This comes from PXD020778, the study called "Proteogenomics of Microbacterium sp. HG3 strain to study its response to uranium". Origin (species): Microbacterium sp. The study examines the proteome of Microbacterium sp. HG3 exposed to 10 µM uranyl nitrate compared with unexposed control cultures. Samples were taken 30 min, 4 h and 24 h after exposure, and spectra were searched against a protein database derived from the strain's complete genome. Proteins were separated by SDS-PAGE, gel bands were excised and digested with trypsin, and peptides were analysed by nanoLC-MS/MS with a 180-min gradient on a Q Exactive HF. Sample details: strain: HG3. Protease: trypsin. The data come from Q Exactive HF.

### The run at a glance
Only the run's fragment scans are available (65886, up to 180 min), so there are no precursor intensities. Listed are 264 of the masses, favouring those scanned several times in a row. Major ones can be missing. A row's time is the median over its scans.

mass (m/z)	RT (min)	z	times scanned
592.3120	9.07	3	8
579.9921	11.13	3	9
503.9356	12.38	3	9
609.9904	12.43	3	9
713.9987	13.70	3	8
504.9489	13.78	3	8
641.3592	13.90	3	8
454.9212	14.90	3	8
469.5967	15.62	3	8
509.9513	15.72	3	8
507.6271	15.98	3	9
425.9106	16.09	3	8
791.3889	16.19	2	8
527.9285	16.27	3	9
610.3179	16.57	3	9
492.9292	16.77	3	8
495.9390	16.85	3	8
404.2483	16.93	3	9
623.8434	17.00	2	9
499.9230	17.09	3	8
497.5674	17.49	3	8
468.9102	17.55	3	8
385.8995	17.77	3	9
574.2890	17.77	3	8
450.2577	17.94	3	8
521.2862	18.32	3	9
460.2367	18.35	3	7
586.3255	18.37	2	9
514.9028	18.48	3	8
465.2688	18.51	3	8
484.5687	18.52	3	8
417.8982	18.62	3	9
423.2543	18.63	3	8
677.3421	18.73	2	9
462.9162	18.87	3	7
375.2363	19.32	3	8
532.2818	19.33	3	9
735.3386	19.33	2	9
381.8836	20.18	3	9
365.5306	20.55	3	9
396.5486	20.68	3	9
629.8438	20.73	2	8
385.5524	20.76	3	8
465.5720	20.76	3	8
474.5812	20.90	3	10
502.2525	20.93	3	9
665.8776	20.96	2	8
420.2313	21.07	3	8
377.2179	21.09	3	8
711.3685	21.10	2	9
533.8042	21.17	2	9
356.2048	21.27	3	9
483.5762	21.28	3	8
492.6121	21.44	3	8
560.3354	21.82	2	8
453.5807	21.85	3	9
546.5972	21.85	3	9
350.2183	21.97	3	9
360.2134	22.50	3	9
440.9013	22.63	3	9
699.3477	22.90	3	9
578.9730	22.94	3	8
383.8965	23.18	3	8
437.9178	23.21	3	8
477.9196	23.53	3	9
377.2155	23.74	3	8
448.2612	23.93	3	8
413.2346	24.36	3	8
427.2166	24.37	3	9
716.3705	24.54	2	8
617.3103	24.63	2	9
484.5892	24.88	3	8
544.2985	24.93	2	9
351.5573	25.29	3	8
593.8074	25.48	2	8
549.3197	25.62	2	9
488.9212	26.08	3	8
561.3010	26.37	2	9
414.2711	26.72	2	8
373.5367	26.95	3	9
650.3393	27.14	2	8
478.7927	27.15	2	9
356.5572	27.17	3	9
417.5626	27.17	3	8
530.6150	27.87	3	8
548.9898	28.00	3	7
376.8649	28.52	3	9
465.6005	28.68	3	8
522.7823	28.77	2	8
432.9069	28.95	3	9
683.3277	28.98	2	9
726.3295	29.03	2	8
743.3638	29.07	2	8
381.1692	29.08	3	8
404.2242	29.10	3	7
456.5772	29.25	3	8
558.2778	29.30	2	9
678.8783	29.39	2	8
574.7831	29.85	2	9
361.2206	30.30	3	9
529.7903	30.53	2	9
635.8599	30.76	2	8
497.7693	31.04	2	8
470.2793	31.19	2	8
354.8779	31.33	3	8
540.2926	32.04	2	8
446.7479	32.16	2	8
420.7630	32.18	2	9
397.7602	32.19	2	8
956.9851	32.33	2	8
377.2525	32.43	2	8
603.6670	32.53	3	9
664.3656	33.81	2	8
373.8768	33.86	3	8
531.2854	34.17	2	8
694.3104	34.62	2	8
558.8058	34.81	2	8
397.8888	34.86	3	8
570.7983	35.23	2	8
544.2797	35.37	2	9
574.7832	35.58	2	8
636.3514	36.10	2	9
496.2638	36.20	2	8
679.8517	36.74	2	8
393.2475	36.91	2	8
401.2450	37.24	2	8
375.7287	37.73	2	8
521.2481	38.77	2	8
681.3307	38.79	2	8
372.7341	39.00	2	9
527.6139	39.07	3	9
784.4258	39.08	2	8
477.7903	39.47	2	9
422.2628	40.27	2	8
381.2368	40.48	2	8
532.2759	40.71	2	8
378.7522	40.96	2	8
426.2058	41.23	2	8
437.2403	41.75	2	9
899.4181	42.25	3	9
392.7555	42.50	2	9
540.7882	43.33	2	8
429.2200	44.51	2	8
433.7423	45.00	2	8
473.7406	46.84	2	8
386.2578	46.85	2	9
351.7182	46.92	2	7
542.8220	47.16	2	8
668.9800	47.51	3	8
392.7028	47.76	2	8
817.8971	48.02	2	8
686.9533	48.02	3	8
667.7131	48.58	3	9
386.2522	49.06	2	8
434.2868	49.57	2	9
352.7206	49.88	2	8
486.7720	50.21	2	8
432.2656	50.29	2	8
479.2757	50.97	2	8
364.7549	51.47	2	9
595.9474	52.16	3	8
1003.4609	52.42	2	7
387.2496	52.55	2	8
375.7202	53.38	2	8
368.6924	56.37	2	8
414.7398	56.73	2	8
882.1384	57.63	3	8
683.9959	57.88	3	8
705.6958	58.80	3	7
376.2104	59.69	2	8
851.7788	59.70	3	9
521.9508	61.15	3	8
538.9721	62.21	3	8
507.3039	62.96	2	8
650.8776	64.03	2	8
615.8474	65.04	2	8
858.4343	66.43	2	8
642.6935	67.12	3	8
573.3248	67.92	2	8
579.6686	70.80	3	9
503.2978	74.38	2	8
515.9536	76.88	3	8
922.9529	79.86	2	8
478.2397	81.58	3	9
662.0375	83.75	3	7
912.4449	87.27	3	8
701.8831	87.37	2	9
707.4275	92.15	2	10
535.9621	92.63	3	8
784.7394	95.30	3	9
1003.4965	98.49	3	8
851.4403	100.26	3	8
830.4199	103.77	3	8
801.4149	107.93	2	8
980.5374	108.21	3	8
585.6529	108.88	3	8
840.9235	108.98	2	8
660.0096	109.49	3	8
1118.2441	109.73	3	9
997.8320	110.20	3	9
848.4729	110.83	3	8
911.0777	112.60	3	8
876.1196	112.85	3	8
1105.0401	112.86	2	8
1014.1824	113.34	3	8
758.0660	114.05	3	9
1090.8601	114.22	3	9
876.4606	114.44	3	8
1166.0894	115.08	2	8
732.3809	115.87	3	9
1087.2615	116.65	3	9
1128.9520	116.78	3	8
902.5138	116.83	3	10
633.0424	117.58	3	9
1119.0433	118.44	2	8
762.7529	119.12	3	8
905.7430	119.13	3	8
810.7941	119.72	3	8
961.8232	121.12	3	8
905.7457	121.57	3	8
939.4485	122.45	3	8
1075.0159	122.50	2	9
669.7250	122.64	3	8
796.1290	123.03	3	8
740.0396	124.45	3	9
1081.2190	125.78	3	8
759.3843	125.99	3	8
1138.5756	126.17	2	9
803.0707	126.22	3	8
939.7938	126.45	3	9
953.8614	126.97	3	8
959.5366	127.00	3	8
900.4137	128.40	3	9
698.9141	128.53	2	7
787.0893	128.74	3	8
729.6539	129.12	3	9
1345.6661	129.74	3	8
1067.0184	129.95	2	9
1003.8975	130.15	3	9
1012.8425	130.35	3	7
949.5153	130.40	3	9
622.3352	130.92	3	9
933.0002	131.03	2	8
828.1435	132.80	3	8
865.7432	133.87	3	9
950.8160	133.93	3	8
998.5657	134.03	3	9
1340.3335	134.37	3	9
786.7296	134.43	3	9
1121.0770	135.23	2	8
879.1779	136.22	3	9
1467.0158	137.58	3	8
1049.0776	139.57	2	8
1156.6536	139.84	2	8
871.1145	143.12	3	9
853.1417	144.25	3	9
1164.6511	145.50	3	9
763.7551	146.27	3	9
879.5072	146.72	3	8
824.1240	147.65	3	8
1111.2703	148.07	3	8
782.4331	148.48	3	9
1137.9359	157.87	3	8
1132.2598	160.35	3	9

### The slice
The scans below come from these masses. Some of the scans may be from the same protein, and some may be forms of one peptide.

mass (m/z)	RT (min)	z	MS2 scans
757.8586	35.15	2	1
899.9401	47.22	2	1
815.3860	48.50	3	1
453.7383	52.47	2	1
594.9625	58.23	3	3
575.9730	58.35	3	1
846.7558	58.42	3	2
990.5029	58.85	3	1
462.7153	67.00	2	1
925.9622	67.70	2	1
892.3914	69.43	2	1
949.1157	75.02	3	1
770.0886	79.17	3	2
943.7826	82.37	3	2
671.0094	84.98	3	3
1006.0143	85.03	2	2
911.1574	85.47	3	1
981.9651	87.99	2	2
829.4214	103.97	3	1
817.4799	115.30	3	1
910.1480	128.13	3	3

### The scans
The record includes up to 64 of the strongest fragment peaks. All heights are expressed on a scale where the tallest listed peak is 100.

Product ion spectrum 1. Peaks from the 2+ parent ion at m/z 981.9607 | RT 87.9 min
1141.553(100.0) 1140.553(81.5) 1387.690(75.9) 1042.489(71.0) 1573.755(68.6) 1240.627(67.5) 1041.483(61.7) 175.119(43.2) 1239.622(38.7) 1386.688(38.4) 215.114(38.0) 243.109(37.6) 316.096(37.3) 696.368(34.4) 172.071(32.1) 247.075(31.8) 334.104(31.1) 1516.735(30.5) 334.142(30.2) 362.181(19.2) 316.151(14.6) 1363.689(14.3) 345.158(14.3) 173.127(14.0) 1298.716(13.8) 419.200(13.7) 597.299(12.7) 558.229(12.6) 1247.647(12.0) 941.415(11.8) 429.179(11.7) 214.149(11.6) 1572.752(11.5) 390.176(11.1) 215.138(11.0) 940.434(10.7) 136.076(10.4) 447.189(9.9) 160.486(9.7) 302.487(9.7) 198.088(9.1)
Plausible peptides: none found

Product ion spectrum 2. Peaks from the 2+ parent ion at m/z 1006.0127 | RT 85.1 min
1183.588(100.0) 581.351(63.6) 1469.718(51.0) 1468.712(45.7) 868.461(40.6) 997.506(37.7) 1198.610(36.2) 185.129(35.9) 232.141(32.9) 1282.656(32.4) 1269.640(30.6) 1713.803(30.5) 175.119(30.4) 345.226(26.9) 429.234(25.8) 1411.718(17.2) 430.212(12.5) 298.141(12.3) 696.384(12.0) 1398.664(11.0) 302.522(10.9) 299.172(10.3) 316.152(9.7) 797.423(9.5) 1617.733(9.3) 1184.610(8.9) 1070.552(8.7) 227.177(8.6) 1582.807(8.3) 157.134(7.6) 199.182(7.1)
Plausible peptides: {"IAIGGMGEVWEATDHVIGR": 0.90}
Protein: non-specific serine/threonine protein kinase (MLI01_01250, A0A4Y4B424, Microbacterium maritypicum)
Explained peaks: 1183.588 is y10, 581.351 is y5, 1469.718 is y13 iso1, 1468.712 is y13, 868.461 is y8, 997.506 is y9, 185.129 is b2, 232.141 is y2, 1282.656 is y11, 1713.803 is y16, 175.119 is y1, 345.226 is y3, 1411.718 is y12, 696.384 is y6, 299.172 is int AIGG, 797.423 is y7, 157.134 is a2

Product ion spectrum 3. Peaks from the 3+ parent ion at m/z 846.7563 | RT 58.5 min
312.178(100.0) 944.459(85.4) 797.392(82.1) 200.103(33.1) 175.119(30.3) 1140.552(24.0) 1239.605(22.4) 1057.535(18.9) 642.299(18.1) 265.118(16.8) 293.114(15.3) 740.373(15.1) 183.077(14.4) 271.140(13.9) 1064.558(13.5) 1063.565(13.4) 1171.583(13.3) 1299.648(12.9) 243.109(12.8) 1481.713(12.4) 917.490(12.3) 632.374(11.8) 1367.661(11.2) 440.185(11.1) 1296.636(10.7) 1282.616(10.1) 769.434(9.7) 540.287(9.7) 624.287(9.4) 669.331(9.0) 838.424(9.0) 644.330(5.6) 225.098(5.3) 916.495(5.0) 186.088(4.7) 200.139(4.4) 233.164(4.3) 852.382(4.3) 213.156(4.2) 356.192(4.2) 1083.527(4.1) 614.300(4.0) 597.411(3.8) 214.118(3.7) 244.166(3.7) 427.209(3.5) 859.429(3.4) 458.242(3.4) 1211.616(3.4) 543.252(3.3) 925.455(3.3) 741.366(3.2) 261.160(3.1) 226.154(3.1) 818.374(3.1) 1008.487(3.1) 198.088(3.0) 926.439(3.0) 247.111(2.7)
Plausible peptides: {"AQAFSHPVSTGGVGANLFGAELDHR": 0.99}
Explained peaks: 312.178 is y2, 944.459 is y8, 797.392 is y7, 200.103 is b2, 175.119 is y1, 1140.552 is b12, 1239.605 is b13, 1057.535 is y9, 642.299 is b6, 740.373 is y6, 183.077 is b2-NH3, 271.140 is b3, 1171.583 is y10, 1299.648 is y12, 243.109 is int GAN, 1481.713 is b16, 1367.661 is b15, 1296.636 is b14, 1282.616 is y12-NH3, 540.287 is y4, 624.287 is b6-H2O, 669.331 is y5, 838.424 is b8, 225.098 is int SH, 186.088 is int AN, 233.164 is int LF-CO, 356.192 is int GANL, 1083.527 is b11, 614.300 is a6, 214.118 is int GGV, 427.209 is y3, 1211.616 is a13, 925.455 is b9, 741.366 is b16^2, 261.160 is int LF, 1008.487 is b10-H2O, 926.439 is y8-H2O

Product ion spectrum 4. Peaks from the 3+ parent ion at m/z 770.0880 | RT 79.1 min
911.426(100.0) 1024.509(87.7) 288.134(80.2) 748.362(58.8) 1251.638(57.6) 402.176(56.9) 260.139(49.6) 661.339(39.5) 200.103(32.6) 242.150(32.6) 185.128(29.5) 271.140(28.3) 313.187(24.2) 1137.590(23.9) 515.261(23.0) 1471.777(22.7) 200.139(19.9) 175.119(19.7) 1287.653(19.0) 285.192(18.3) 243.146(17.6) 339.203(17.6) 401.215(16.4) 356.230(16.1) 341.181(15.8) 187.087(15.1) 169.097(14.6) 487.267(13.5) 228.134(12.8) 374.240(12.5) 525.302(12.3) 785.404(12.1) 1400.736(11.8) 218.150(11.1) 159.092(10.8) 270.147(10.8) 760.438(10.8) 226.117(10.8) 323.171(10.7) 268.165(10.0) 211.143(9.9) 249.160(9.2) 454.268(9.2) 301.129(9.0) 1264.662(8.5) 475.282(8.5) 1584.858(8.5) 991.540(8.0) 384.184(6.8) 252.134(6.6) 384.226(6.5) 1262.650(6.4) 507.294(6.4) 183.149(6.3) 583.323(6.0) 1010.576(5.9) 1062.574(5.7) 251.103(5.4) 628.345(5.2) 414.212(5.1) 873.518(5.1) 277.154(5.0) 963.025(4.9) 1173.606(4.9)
Plausible peptides: {"LAGAAPATALAINM[+31.9898]HLVWTGVAK": 0.90}
Protein: Acyl-CoA dehydrogenase (RSA3_04410, A0A147FAH4, Microbacterium testaceum)
Explained peaks: 242.150 is b3, 185.128 is b2, 313.187 is b4, 1471.777 is y13, 200.139 is y2-H2O, 1287.653 is y11, 285.192 is a4, 356.230 is y4-H2O, 374.240 is y4, 1400.736 is y12, 218.150 is y2, 159.092 is W immonium, 760.438 is y7, 475.282 is y5, 1584.858 is y14, 384.226 is b5, 1010.576 is y9, 1062.574 is y21^2, 873.518 is y8, 963.025 is y18^2, 1173.606 is y10

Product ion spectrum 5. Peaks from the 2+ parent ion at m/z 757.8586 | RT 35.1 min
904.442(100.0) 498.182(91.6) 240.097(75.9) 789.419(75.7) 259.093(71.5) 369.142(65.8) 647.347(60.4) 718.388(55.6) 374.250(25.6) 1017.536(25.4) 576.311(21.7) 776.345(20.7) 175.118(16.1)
Plausible peptides: {"[-17.0265]-QQEELDAAASDARK": 0.75, "[-17.0265]-QQEEIDAAASDARK": 0.25}
Leucine and isoleucine cannot be told apart here.
Explained peaks, taking the likeliest candidate: 904.442 is y9, 498.182 is b4, 240.097 is b2, 789.419 is y8, 259.093 is int EE, 369.142 is b3, 647.347 is y6, 718.388 is y7, 374.250 is y3, 1017.536 is y10, 576.311 is y5

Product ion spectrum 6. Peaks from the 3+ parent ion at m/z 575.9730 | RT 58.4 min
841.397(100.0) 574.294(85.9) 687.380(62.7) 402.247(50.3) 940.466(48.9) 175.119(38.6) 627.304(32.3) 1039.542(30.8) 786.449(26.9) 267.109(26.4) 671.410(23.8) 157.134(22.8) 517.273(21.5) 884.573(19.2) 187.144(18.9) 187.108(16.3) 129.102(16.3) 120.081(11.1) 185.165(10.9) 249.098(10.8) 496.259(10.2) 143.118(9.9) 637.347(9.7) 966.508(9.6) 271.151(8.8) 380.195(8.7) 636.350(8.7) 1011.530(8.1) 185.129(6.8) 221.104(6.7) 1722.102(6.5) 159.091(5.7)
Plausible peptides: {"NRPGAMVDVVIGDGIGR": 0.99}
Protein: Probable DNA 3'-5' helicase RecG (F6W70_07495, A0AAD3X4R3, Microbacterium maritypicum)
Explained peaks: 841.397 is b8, 574.294 is y6, 687.380 is y7, 402.247 is y4, 940.466 is b9, 175.119 is y1, 627.304 is b6, 1039.542 is b10, 786.449 is y8, 517.273 is y5, 496.259 is b5, 271.151 is b2

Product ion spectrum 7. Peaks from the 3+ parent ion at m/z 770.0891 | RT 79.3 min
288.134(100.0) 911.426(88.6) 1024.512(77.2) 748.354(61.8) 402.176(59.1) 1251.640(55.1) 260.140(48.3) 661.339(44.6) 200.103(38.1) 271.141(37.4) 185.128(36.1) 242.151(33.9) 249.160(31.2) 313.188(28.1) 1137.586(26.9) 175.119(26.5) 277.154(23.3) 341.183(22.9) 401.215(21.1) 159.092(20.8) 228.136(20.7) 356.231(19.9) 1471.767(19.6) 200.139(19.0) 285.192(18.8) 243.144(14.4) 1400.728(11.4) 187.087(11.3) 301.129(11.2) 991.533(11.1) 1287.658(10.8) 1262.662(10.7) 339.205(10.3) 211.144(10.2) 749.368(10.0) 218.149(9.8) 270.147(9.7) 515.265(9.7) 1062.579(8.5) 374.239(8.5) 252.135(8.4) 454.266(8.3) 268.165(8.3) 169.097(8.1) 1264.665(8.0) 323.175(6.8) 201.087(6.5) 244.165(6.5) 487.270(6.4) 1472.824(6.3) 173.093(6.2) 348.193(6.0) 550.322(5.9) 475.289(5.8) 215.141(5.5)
Plausible peptides: {"LAGAAPATALAINM[+15.9949]HLVW[+15.9949]TGVAK": 0.35, "LAGAAPATALAINM[+15.9949]H[+15.9949]LVWTGVAK": 0.05, "something unlisted": 0.60}
Localization is not certain.
Protein: Acyl-CoA dehydrogenase (RSA3_04410, A0A147FAH4, Microbacterium testaceum), if the peptide is right
Explained peaks, taking the likeliest candidate: 185.128 is b2, 242.151 is b3, 313.188 is b4, 159.092 is W immonium, 356.231 is y4-H2O, 1471.767 is y13, 200.139 is y2-H2O, 285.192 is a4, 1400.728 is y12, 1287.658 is y11, 218.149 is y2, 1062.579 is y21^2, 374.239 is y4, 1264.665 is b14-H2O, 475.289 is y5

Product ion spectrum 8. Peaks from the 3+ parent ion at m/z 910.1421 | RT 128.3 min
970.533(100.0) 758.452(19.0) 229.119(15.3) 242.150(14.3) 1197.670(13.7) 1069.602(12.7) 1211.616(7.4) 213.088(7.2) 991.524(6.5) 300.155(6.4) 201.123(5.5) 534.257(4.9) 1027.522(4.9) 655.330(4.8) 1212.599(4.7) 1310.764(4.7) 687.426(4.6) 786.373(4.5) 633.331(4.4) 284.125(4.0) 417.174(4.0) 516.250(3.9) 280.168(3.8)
Plausible peptides: {"VEASFVPTVIDEMIQVPDAGSIAAIR": 0.90}
Protein: a variant or close relative of PLP-dependent cysteine synthase family protein (NMQ05_16115, A0ACD4B5K6, Microbacterium maritypicum)
Explained peaks: 970.533 is y10, 758.452 is y8, 229.119 is b2, 242.150 is int IQ, 1197.670 is y12, 1069.602 is y11, 213.088 is int PD, 991.524 is y19-NH3^2, 300.155 is b3, 201.123 is a2, 534.257 is b5, 655.330 is int PTVIDE, 1310.764 is y13, 687.426 is y7, 633.331 is b6, 284.125 is int PDA, 516.250 is b5-H2O

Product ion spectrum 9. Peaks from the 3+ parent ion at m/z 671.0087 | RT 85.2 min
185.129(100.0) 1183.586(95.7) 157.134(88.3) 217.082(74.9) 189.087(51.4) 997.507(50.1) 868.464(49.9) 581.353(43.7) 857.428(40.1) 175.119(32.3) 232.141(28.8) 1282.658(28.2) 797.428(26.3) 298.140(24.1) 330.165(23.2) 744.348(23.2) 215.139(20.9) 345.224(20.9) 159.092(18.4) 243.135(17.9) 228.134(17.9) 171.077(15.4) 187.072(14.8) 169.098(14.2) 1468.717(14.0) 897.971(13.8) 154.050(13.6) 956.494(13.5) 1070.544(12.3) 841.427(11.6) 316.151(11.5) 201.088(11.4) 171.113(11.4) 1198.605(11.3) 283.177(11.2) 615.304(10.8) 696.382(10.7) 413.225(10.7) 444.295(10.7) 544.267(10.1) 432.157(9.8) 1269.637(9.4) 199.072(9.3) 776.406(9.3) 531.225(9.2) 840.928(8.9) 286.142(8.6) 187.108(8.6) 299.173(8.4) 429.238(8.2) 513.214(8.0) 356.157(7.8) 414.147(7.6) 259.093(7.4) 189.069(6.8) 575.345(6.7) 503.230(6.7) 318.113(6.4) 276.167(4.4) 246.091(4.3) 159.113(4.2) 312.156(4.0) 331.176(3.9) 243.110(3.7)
The same neutral mass as scan 2, in a different charge state and at about the same time. Shared peaks include scan 2's y5, y6, y7, y8, y9, y10, y11 and y13.
Plausible peptides: {"IAIGGMGEVWEATDHVIGR": 0.99}
Protein: non-specific serine/threonine protein kinase (MLI01_01250, A0A4Y4B424, Microbacterium maritypicum)
Explained peaks: 185.129 is b2, 1183.586 is y10, 157.134 is a2, 217.082 is int TD, 189.087 is int TD-CO, 997.507 is y9, 868.464 is y8, 581.353 is y5, 175.119 is y1, 232.141 is y2, 1282.658 is y11, 797.428 is y7, 345.224 is y3, 159.092 is W immonium, 228.134 is int IGG, 187.072 is int GE, 1468.717 is y13, 201.088 is int EA, 171.113 is int IG, 696.382 is y6, 444.295 is y4, 199.072 is int TD-H2O, 286.142 is int GEV, 299.173 is int AIGG, 189.069 is int GM, 318.113 is int MGE, 246.091 is int GGM
Probable co-eluting peptide: VSELIAEAGANVIEAMHTR, 3+, precursor 671.01. Ions: 187.108 is b2, 276.167 is y2, 316.151 is b3, 413.225 is y3, 429.238 is b4, 544.267 is y4, 615.304 is y5, 744.348 is y6, 857.428 is y7, 956.494 is y8, 1070.544 is y9, 1198.605 is y11, 1269.637 is y12

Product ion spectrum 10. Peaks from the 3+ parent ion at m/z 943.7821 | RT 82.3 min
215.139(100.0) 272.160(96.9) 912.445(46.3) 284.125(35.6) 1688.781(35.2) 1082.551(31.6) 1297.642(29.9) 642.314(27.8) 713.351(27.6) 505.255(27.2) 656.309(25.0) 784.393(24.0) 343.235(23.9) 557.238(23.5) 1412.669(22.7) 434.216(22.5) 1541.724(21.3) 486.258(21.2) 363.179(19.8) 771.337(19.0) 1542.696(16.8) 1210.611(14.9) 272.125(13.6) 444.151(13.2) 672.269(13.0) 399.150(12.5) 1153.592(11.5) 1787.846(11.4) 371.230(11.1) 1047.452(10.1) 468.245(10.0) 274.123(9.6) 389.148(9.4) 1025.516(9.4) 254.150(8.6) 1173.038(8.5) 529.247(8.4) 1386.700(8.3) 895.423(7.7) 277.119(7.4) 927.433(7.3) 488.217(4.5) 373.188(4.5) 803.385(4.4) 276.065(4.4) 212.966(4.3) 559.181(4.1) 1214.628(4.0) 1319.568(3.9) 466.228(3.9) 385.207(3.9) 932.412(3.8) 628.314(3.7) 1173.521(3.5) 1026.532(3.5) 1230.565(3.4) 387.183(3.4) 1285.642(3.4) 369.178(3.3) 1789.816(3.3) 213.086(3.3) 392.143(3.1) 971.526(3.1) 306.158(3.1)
Plausible peptides: {"TLGVDPADC[+57.0215]LVFEDSGAGIQAAHAAGMR": 0.99}
Explained peaks: 215.139 is b2, 272.160 is b3, 912.445 is y9, 284.125 is int DPA, 1688.781 is y17, 1082.551 is y11, 1297.642 is y14, 642.314 is y6, 713.351 is y7, 505.255 is y5, 656.309 is int PADC[+57.0215]LV, 784.393 is y8, 343.235 is a4, 557.238 is int PADC[+57.0215]L, 1412.669 is y15, 434.216 is y4, 1541.724 is y16, 486.258 is b5, 363.179 is y3, 1210.611 is y13, 272.125 is int GVD, 444.151 is int PADC[+57.0215], 399.150 is int DPAD, 1153.592 is y12, 1787.846 is y18, 371.230 is b4, 468.245 is b5-H2O, 274.123 is int C[+57.0215]L, 389.148 is int DC[+57.0215]L, 254.150 is b3-H2O, 895.423 is y9-NH3, 277.119 is int FE, 488.217 is int DC[+57.0215]LV, 373.188 is int C[+57.0215]LV, 276.065 is int DC[+57.0215], 385.207 is int LGVD, 369.178 is int GVDP, 213.086 is int DP, 392.143 is int FED, 306.158 is y2

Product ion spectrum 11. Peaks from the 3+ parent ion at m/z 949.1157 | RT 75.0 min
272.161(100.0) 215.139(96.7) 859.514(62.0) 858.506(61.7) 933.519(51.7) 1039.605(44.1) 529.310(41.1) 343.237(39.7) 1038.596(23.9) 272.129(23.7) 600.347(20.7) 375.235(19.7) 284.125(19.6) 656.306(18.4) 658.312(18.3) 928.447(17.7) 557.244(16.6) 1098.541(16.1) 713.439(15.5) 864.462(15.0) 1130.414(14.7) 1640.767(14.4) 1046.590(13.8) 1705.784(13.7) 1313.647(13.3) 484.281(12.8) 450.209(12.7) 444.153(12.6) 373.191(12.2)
Compared with scan 10, this peptide measures about 16.00 Da heavier. Shared peaks include that scan's b2 and b3. Shifted by that mass: that scan's y4 to 450.209, y6 to 658.312, y9 to 928.447, y11 to 1098.541, y14 to 1313.647.
Plausible peptides: {"TLGVDPADC[+57.0215]LVFEDSGAGIQAAHAAGM[+15.9949]R": 0.90}
Explained peaks: 272.161 is b3, 215.139 is b2, 284.125 is int DPA, 656.306 is int PADC[+57.0215]LV, 658.312 is y6, 928.447 is y9, 557.244 is int PADC[+57.0215]L, 1098.541 is y11, 1313.647 is y14, 450.209 is y4, 444.153 is int PADC[+57.0215], 373.191 is int C[+57.0215]LV

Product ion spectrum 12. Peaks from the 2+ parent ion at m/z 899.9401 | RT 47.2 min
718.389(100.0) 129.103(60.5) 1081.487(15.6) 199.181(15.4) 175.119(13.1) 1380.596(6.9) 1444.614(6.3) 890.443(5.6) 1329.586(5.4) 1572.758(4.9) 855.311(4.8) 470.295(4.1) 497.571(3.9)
Plausible peptides: {"ILKDEYM[+15.9949]GDPGFLER": 0.90}
Protein: non-specific serine/threonine protein kinase (MLI01_01250, A0A4Y4B424, Microbacterium maritypicum)
Explained peaks: 718.389 is y6, 1081.487 is b9, 199.181 is a2, 175.119 is y1, 1444.614 is y12, 890.443 is y8, 1329.586 is y11, 470.295 is b4

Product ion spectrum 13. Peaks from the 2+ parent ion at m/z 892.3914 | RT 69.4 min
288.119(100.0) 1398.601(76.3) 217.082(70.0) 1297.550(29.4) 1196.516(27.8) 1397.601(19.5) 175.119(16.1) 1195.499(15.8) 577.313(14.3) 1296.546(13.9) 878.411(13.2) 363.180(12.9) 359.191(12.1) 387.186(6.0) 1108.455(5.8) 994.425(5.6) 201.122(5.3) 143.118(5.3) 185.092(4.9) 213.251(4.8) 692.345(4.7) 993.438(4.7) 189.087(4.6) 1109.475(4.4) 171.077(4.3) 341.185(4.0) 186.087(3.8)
Plausible peptides: {"TDAVTTSDDWDTLGMR": 0.99}
Protein: Acyl-CoA/acyl-ACP dehydrogenase (PWF71_12185, A0AAJ5SKD5, Microbacterium maritypicum)
Explained peaks: 288.119 is b3, 217.082 is b2, 1397.601 is y12, 175.119 is y1, 1195.499 is y10, 577.313 is y5, 1296.546 is y11, 878.411 is y7, 363.180 is y3, 359.191 is a4, 387.186 is b4, 1108.455 is y9, 201.122 is int VT, 692.345 is y6, 993.438 is y8, 189.087 is a2

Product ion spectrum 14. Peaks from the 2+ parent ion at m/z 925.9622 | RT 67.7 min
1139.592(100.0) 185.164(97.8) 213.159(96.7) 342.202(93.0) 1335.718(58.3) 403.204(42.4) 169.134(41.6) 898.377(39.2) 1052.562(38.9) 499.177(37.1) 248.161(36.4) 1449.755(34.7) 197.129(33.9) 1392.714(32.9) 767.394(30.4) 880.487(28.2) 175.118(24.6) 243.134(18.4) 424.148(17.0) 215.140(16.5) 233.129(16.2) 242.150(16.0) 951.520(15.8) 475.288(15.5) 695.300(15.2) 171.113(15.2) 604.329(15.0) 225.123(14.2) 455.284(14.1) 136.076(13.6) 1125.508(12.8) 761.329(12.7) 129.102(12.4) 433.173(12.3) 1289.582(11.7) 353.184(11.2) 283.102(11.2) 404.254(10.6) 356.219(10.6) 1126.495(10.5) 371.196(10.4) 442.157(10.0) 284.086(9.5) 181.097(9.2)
Plausible peptides: {"QGDTGGPVSTALYEAGVTK": 0.99}
Protein: Endolytic transglycosylase MltG (mltG, A0ACD4BB61, Microbacterium maritypicum)
Explained peaks: 1139.592 is y11, 1335.718 is y13, 169.134 is int PV-CO, 1052.562 is y10, 499.177 is b6-NH3, 248.161 is y2, 1449.755 is y15, 197.129 is int PV, 767.394 is y7, 880.487 is y8, 951.520 is y9, 475.288 is y5, 695.300 is b8-NH3, 604.329 is y6, 136.076 is Y immonium, 129.102 is y1-H2O, 283.102 is b3-H2O, 404.254 is y4, 442.157 is b5-NH3, 284.086 is b3-NH3
Probable co-eluting peptide: VIELQPTPYGDC[+57.0215]LYNLHQDDNNR, 3+, precursor 925.43. Ions: 175.118 is y1, 213.159 is b2, 342.202 is b3, 403.204 is y3, 455.284 is b4, 898.377 is y7, 1125.508 is y9

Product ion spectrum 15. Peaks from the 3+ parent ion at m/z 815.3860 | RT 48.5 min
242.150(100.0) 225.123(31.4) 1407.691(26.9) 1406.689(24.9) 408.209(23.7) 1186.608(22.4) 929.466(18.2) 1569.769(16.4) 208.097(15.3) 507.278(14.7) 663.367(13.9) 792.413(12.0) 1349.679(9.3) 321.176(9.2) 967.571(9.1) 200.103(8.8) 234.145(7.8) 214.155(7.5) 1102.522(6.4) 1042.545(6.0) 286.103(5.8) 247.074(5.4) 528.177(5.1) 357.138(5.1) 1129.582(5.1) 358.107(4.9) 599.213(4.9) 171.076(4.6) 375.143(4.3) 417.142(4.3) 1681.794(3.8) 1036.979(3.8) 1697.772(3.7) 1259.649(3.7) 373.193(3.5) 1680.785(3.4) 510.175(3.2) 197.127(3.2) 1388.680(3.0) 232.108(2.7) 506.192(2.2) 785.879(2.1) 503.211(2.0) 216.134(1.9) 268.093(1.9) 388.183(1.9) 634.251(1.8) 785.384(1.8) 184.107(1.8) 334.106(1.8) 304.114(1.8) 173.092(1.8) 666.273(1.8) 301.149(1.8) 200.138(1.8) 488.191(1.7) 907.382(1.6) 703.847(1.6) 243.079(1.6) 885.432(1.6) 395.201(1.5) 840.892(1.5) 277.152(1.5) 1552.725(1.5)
Plausible peptides: {"LQMDSTAQYGYGSLHEGVVSSSK": 0.99}
Protein: Endolytic transglycosylase MltG (mltG, A0ACD4BB61, Microbacterium maritypicum)
Explained peaks: 242.150 is b2, 225.123 is b2-NH3, 1407.691 is y14 iso1, 1406.689 is y14, 408.209 is y4, 1186.608 is y12, 929.466 is y9, 1569.769 is y15, 507.278 is y5, 663.367 is y7, 792.413 is y8, 1349.679 is y13, 321.176 is y3, 200.103 is int AQ, 234.145 is y2, 214.155 is a2, 1042.545 is y10, 286.103 is int DST-H2O, 247.074 is int MD, 1129.582 is y11, 1681.794 is y16-NH3 iso1, 373.193 is b3, 1680.785 is y16-NH3, 1388.680 is y14-H2O, 785.879 is y15^2 iso1, 216.134 is y2-H2O, 388.183 is int STAQ, 785.384 is y15^2, 334.106 is int MDS, 304.114 is int DST, 173.092 is int TA, 301.149 is int TAQ, 703.847 is y14^2, 395.201 is int GSLH, 840.892 is y16-NH3^2, 1552.725 is y15-NH3

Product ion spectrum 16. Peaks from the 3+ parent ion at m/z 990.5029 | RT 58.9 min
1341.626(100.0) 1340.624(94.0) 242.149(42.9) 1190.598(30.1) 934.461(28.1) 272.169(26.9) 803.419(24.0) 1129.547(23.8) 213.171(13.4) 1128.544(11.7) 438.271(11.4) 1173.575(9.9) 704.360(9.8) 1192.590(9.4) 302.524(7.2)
Plausible peptides: {"IQGEGTFKETVPVLQPDGHMVATEVER at M+2": 0.90}
Explained peaks: 1341.626 is y12 iso1, 1340.624 is y12, 242.149 is b2, 1190.598 is b11, 934.461 is y8, 803.419 is y7, 1129.547 is y10 iso1, 1128.544 is y10, 438.271 is int PVLQ, 1173.575 is b11-NH3, 704.360 is y6

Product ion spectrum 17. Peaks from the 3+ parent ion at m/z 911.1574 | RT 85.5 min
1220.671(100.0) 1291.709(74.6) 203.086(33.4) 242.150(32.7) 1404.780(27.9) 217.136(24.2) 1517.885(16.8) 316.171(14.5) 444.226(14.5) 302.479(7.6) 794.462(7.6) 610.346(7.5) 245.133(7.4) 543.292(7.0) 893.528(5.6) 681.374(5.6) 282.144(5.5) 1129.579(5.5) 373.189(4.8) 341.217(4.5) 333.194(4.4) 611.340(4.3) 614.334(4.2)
Plausible peptides: {"AMLQVAESGGQAALIAPTEVLAGQHLR": 0.99}
Protein: Probable DNA 3'-5' helicase RecG (F6W70_07495, A0AAD3X4R3, Microbacterium maritypicum)
Explained peaks: 1220.671 is y11, 1291.709 is y12, 203.086 is b2, 242.150 is int LQ, 1404.780 is y13, 217.136 is int ML-CO, 1517.885 is y14, 316.171 is b3, 444.226 is b4, 794.462 is y7, 610.346 is y5, 245.133 is int ML, 543.292 is b5, 893.528 is y8, 681.374 is y6, 373.189 is int MLQ, 341.217 is int LQV, 611.340 is int PTEVLA, 614.334 is b6

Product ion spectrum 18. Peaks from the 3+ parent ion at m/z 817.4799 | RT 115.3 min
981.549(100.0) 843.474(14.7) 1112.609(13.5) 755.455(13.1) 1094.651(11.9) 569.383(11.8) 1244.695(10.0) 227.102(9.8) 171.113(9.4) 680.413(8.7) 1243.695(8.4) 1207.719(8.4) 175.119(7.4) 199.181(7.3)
Plausible peptides: {"LRPDVVYVSTIIIPEWPLIAR": 0.90}
Explained peaks: 981.549 is y8, 843.474 is b7, 1112.609 is b10-H2O, 755.455 is y6, 1094.651 is y9, 569.383 is y5, 1244.695 is b11 iso1, 227.102 is int PE, 680.413 is b6, 1243.695 is b11, 1207.719 is y10, 175.119 is y1

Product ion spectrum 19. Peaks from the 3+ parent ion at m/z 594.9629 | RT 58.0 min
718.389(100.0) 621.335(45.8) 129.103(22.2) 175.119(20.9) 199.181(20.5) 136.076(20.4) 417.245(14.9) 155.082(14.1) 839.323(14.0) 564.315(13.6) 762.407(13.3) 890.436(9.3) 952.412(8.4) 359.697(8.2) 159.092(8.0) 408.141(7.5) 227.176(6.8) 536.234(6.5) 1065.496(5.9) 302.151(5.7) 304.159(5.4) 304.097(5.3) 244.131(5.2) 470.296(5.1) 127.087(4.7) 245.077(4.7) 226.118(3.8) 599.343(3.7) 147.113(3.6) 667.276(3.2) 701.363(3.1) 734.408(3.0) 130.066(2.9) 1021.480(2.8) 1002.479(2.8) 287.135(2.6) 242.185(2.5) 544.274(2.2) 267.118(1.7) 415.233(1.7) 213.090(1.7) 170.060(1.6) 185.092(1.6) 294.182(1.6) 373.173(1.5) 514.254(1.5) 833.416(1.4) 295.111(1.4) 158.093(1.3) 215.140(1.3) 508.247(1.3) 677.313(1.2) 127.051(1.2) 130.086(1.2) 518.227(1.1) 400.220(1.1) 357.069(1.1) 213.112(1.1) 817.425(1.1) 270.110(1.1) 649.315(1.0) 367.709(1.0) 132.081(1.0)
Compared with scan 12, the neutral mass is about 16.00 Da lighter. The peaks in common include that scan's b4, y1, y6 and y8. Moved by the same mass: scan 12's b9 to 1065.496.
Plausible peptides: {"ILKDEYMGDPGFLER": 0.99}
Protein: non-specific serine/threonine protein kinase (MLI01_01250, A0A4Y4B424, Microbacterium maritypicum)
Explained peaks: 718.389 is y6, 621.335 is y5, 175.119 is y1, 199.181 is a2, 136.076 is Y immonium, 417.245 is y3, 155.082 is int PG, 564.315 is y4, 762.407 is b6, 890.436 is y8, 359.697 is y6^2, 408.141 is int DEY, 227.176 is b2, 536.234 is int KDEY, 1065.496 is b9, 302.151 is int PGF, 304.159 is y2, 304.097 is int MGD, 244.131 is int KD, 470.296 is b4, 127.087 is int PG-CO, 245.077 is int DE, 599.343 is b5, 701.363 is y6-NH3, 734.408 is a6, 1021.480 is y9, 287.135 is y2-NH3, 242.185 is int LK, 544.274 is int PGFLE, 267.118 is int YM-CO, 415.233 is int PGFL, 373.173 is int KDE, 833.416 is y7, 295.111 is int YM, 158.093 is y1-NH3, 400.220 is y3-NH3, 270.110 is int GDP

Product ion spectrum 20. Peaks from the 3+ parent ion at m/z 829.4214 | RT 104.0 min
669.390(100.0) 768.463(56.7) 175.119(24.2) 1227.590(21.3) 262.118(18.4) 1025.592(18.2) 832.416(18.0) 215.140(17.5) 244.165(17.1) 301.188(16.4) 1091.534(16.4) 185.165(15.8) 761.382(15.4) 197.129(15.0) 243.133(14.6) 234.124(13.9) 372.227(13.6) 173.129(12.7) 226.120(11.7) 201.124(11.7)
Plausible peptides: unidentified

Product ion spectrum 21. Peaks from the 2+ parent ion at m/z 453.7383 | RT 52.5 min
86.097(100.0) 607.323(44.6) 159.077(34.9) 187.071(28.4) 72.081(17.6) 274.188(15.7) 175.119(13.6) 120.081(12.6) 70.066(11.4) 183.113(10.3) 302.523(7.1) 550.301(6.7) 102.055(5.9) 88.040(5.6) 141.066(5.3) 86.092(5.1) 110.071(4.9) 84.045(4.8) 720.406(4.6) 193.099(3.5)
Plausible peptides: {"DALGFEVR": 0.99}
Protein: Putative glyoxalase/bleomycin resistance protein (MLI01_08970, A0A4Y4B5N5, Microbacterium maritypicum)
Explained peaks: 86.097 is L/I immonium, 607.323 is y5, 159.077 is a2, 187.071 is b2, 72.081 is V immonium, 274.188 is y2, 175.119 is y1, 120.081 is F immonium, 550.301 is y4, 102.055 is E immonium, 88.040 is a1, 84.045 is E-H2O immonium, 720.406 is y6

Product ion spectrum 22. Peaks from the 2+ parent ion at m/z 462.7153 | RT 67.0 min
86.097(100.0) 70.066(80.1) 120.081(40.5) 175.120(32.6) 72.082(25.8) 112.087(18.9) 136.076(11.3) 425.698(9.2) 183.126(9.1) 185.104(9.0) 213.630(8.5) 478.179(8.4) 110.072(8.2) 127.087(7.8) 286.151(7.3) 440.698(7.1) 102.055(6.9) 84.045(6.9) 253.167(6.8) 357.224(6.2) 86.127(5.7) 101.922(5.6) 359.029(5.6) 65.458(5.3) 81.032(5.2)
Plausible peptides: no reliable match

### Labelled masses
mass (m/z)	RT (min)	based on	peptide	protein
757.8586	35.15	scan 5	[-17.0265]-QQEELDAAASDARK (I or L uncertain)	-
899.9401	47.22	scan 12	ILKDEYM[+15.9949]GDPGFLER	non-specific serine/threonine protein kinase (A0A4Y4B424)
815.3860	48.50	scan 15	LQMDSTAQYGYGSLHEGVVSSSK	mltG
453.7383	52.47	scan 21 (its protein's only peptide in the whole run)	DALGFEVR	Putative glyoxalase/bleomycin resistance protein (A0A4Y4B5N5) (rests on one peptide)
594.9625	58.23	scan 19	ILKDEYMGDPGFLER	non-specific serine/threonine protein kinase (A0A4Y4B424)
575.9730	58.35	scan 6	NRPGAMVDVVIGDGIGR	Probable DNA 3'-5' helicase RecG (A0AAD3X4R3)
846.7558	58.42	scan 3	AQAFSHPVSTGGVGANLFGAELDHR	-
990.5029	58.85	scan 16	IQGEGTFKETVPVLQPDGHMVATEVER at M+2	-
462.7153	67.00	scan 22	unknown	-
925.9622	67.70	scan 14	QGDTGGPVSTALYEAGVTK	mltG
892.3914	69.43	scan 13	TDAVTTSDDWDTLGMR	Acyl-CoA/acyl-ACP dehydrogenase (A0AAJ5SKD5)
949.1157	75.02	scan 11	TLGVDPADC[+57.0215]LVFEDSGAGIQAAHAAGM[+15.9949]R	-
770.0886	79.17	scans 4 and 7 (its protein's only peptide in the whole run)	LAGAAPATALAINM[+31.9898]HLVWTGVAK	Acyl-CoA dehydrogenase (A0A147FAH4) (rests on one peptide)
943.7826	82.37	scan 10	TLGVDPADC[+57.0215]LVFEDSGAGIQAAHAAGMR	-
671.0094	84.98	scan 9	IAIGGMGEVWEATDHVIGR	non-specific serine/threonine protein kinase (A0A4Y4B424)
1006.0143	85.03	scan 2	IAIGGMGEVWEATDHVIGR	non-specific serine/threonine protein kinase (A0A4Y4B424)
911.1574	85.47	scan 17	AMLQVAESGGQAALIAPTEVLAGQHLR	Probable DNA 3'-5' helicase RecG (A0AAD3X4R3)
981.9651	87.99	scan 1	unknown	-
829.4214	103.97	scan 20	unknown	-
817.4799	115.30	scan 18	LRPDVVYVSTIIIPEWPLIAR	-
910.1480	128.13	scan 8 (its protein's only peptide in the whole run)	VEASFVPTVIDEMIQVPDAGSIAAIR	a variant or close relative of PLP-dependent cysteine synthase family protein (A0ACD4B5K6) (rests on one peptide)

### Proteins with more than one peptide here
- Scans 2, 9, 12 and 19: 2 peptides of non-specific serine/threonine protein kinase (MLI01_01250, A0A4Y4B424, Microbacterium maritypicum). These scans cover residues 19-37 and 43-57 of its 578 residues.
- Scans 6 and 17: 2 peptides of Probable DNA 3'-5' helicase RecG (F6W70_07495, A0AAD3X4R3, Microbacterium maritypicum). These scans cover residues 75-91 and 312-338 of its 724 residues.
- Scans 14 and 15: 2 peptides of Endolytic transglycosylase MltG (mltG, A0ACD4BB61, Microbacterium maritypicum). These scans cover residues 213-231 and 401-423 of its 505 residues.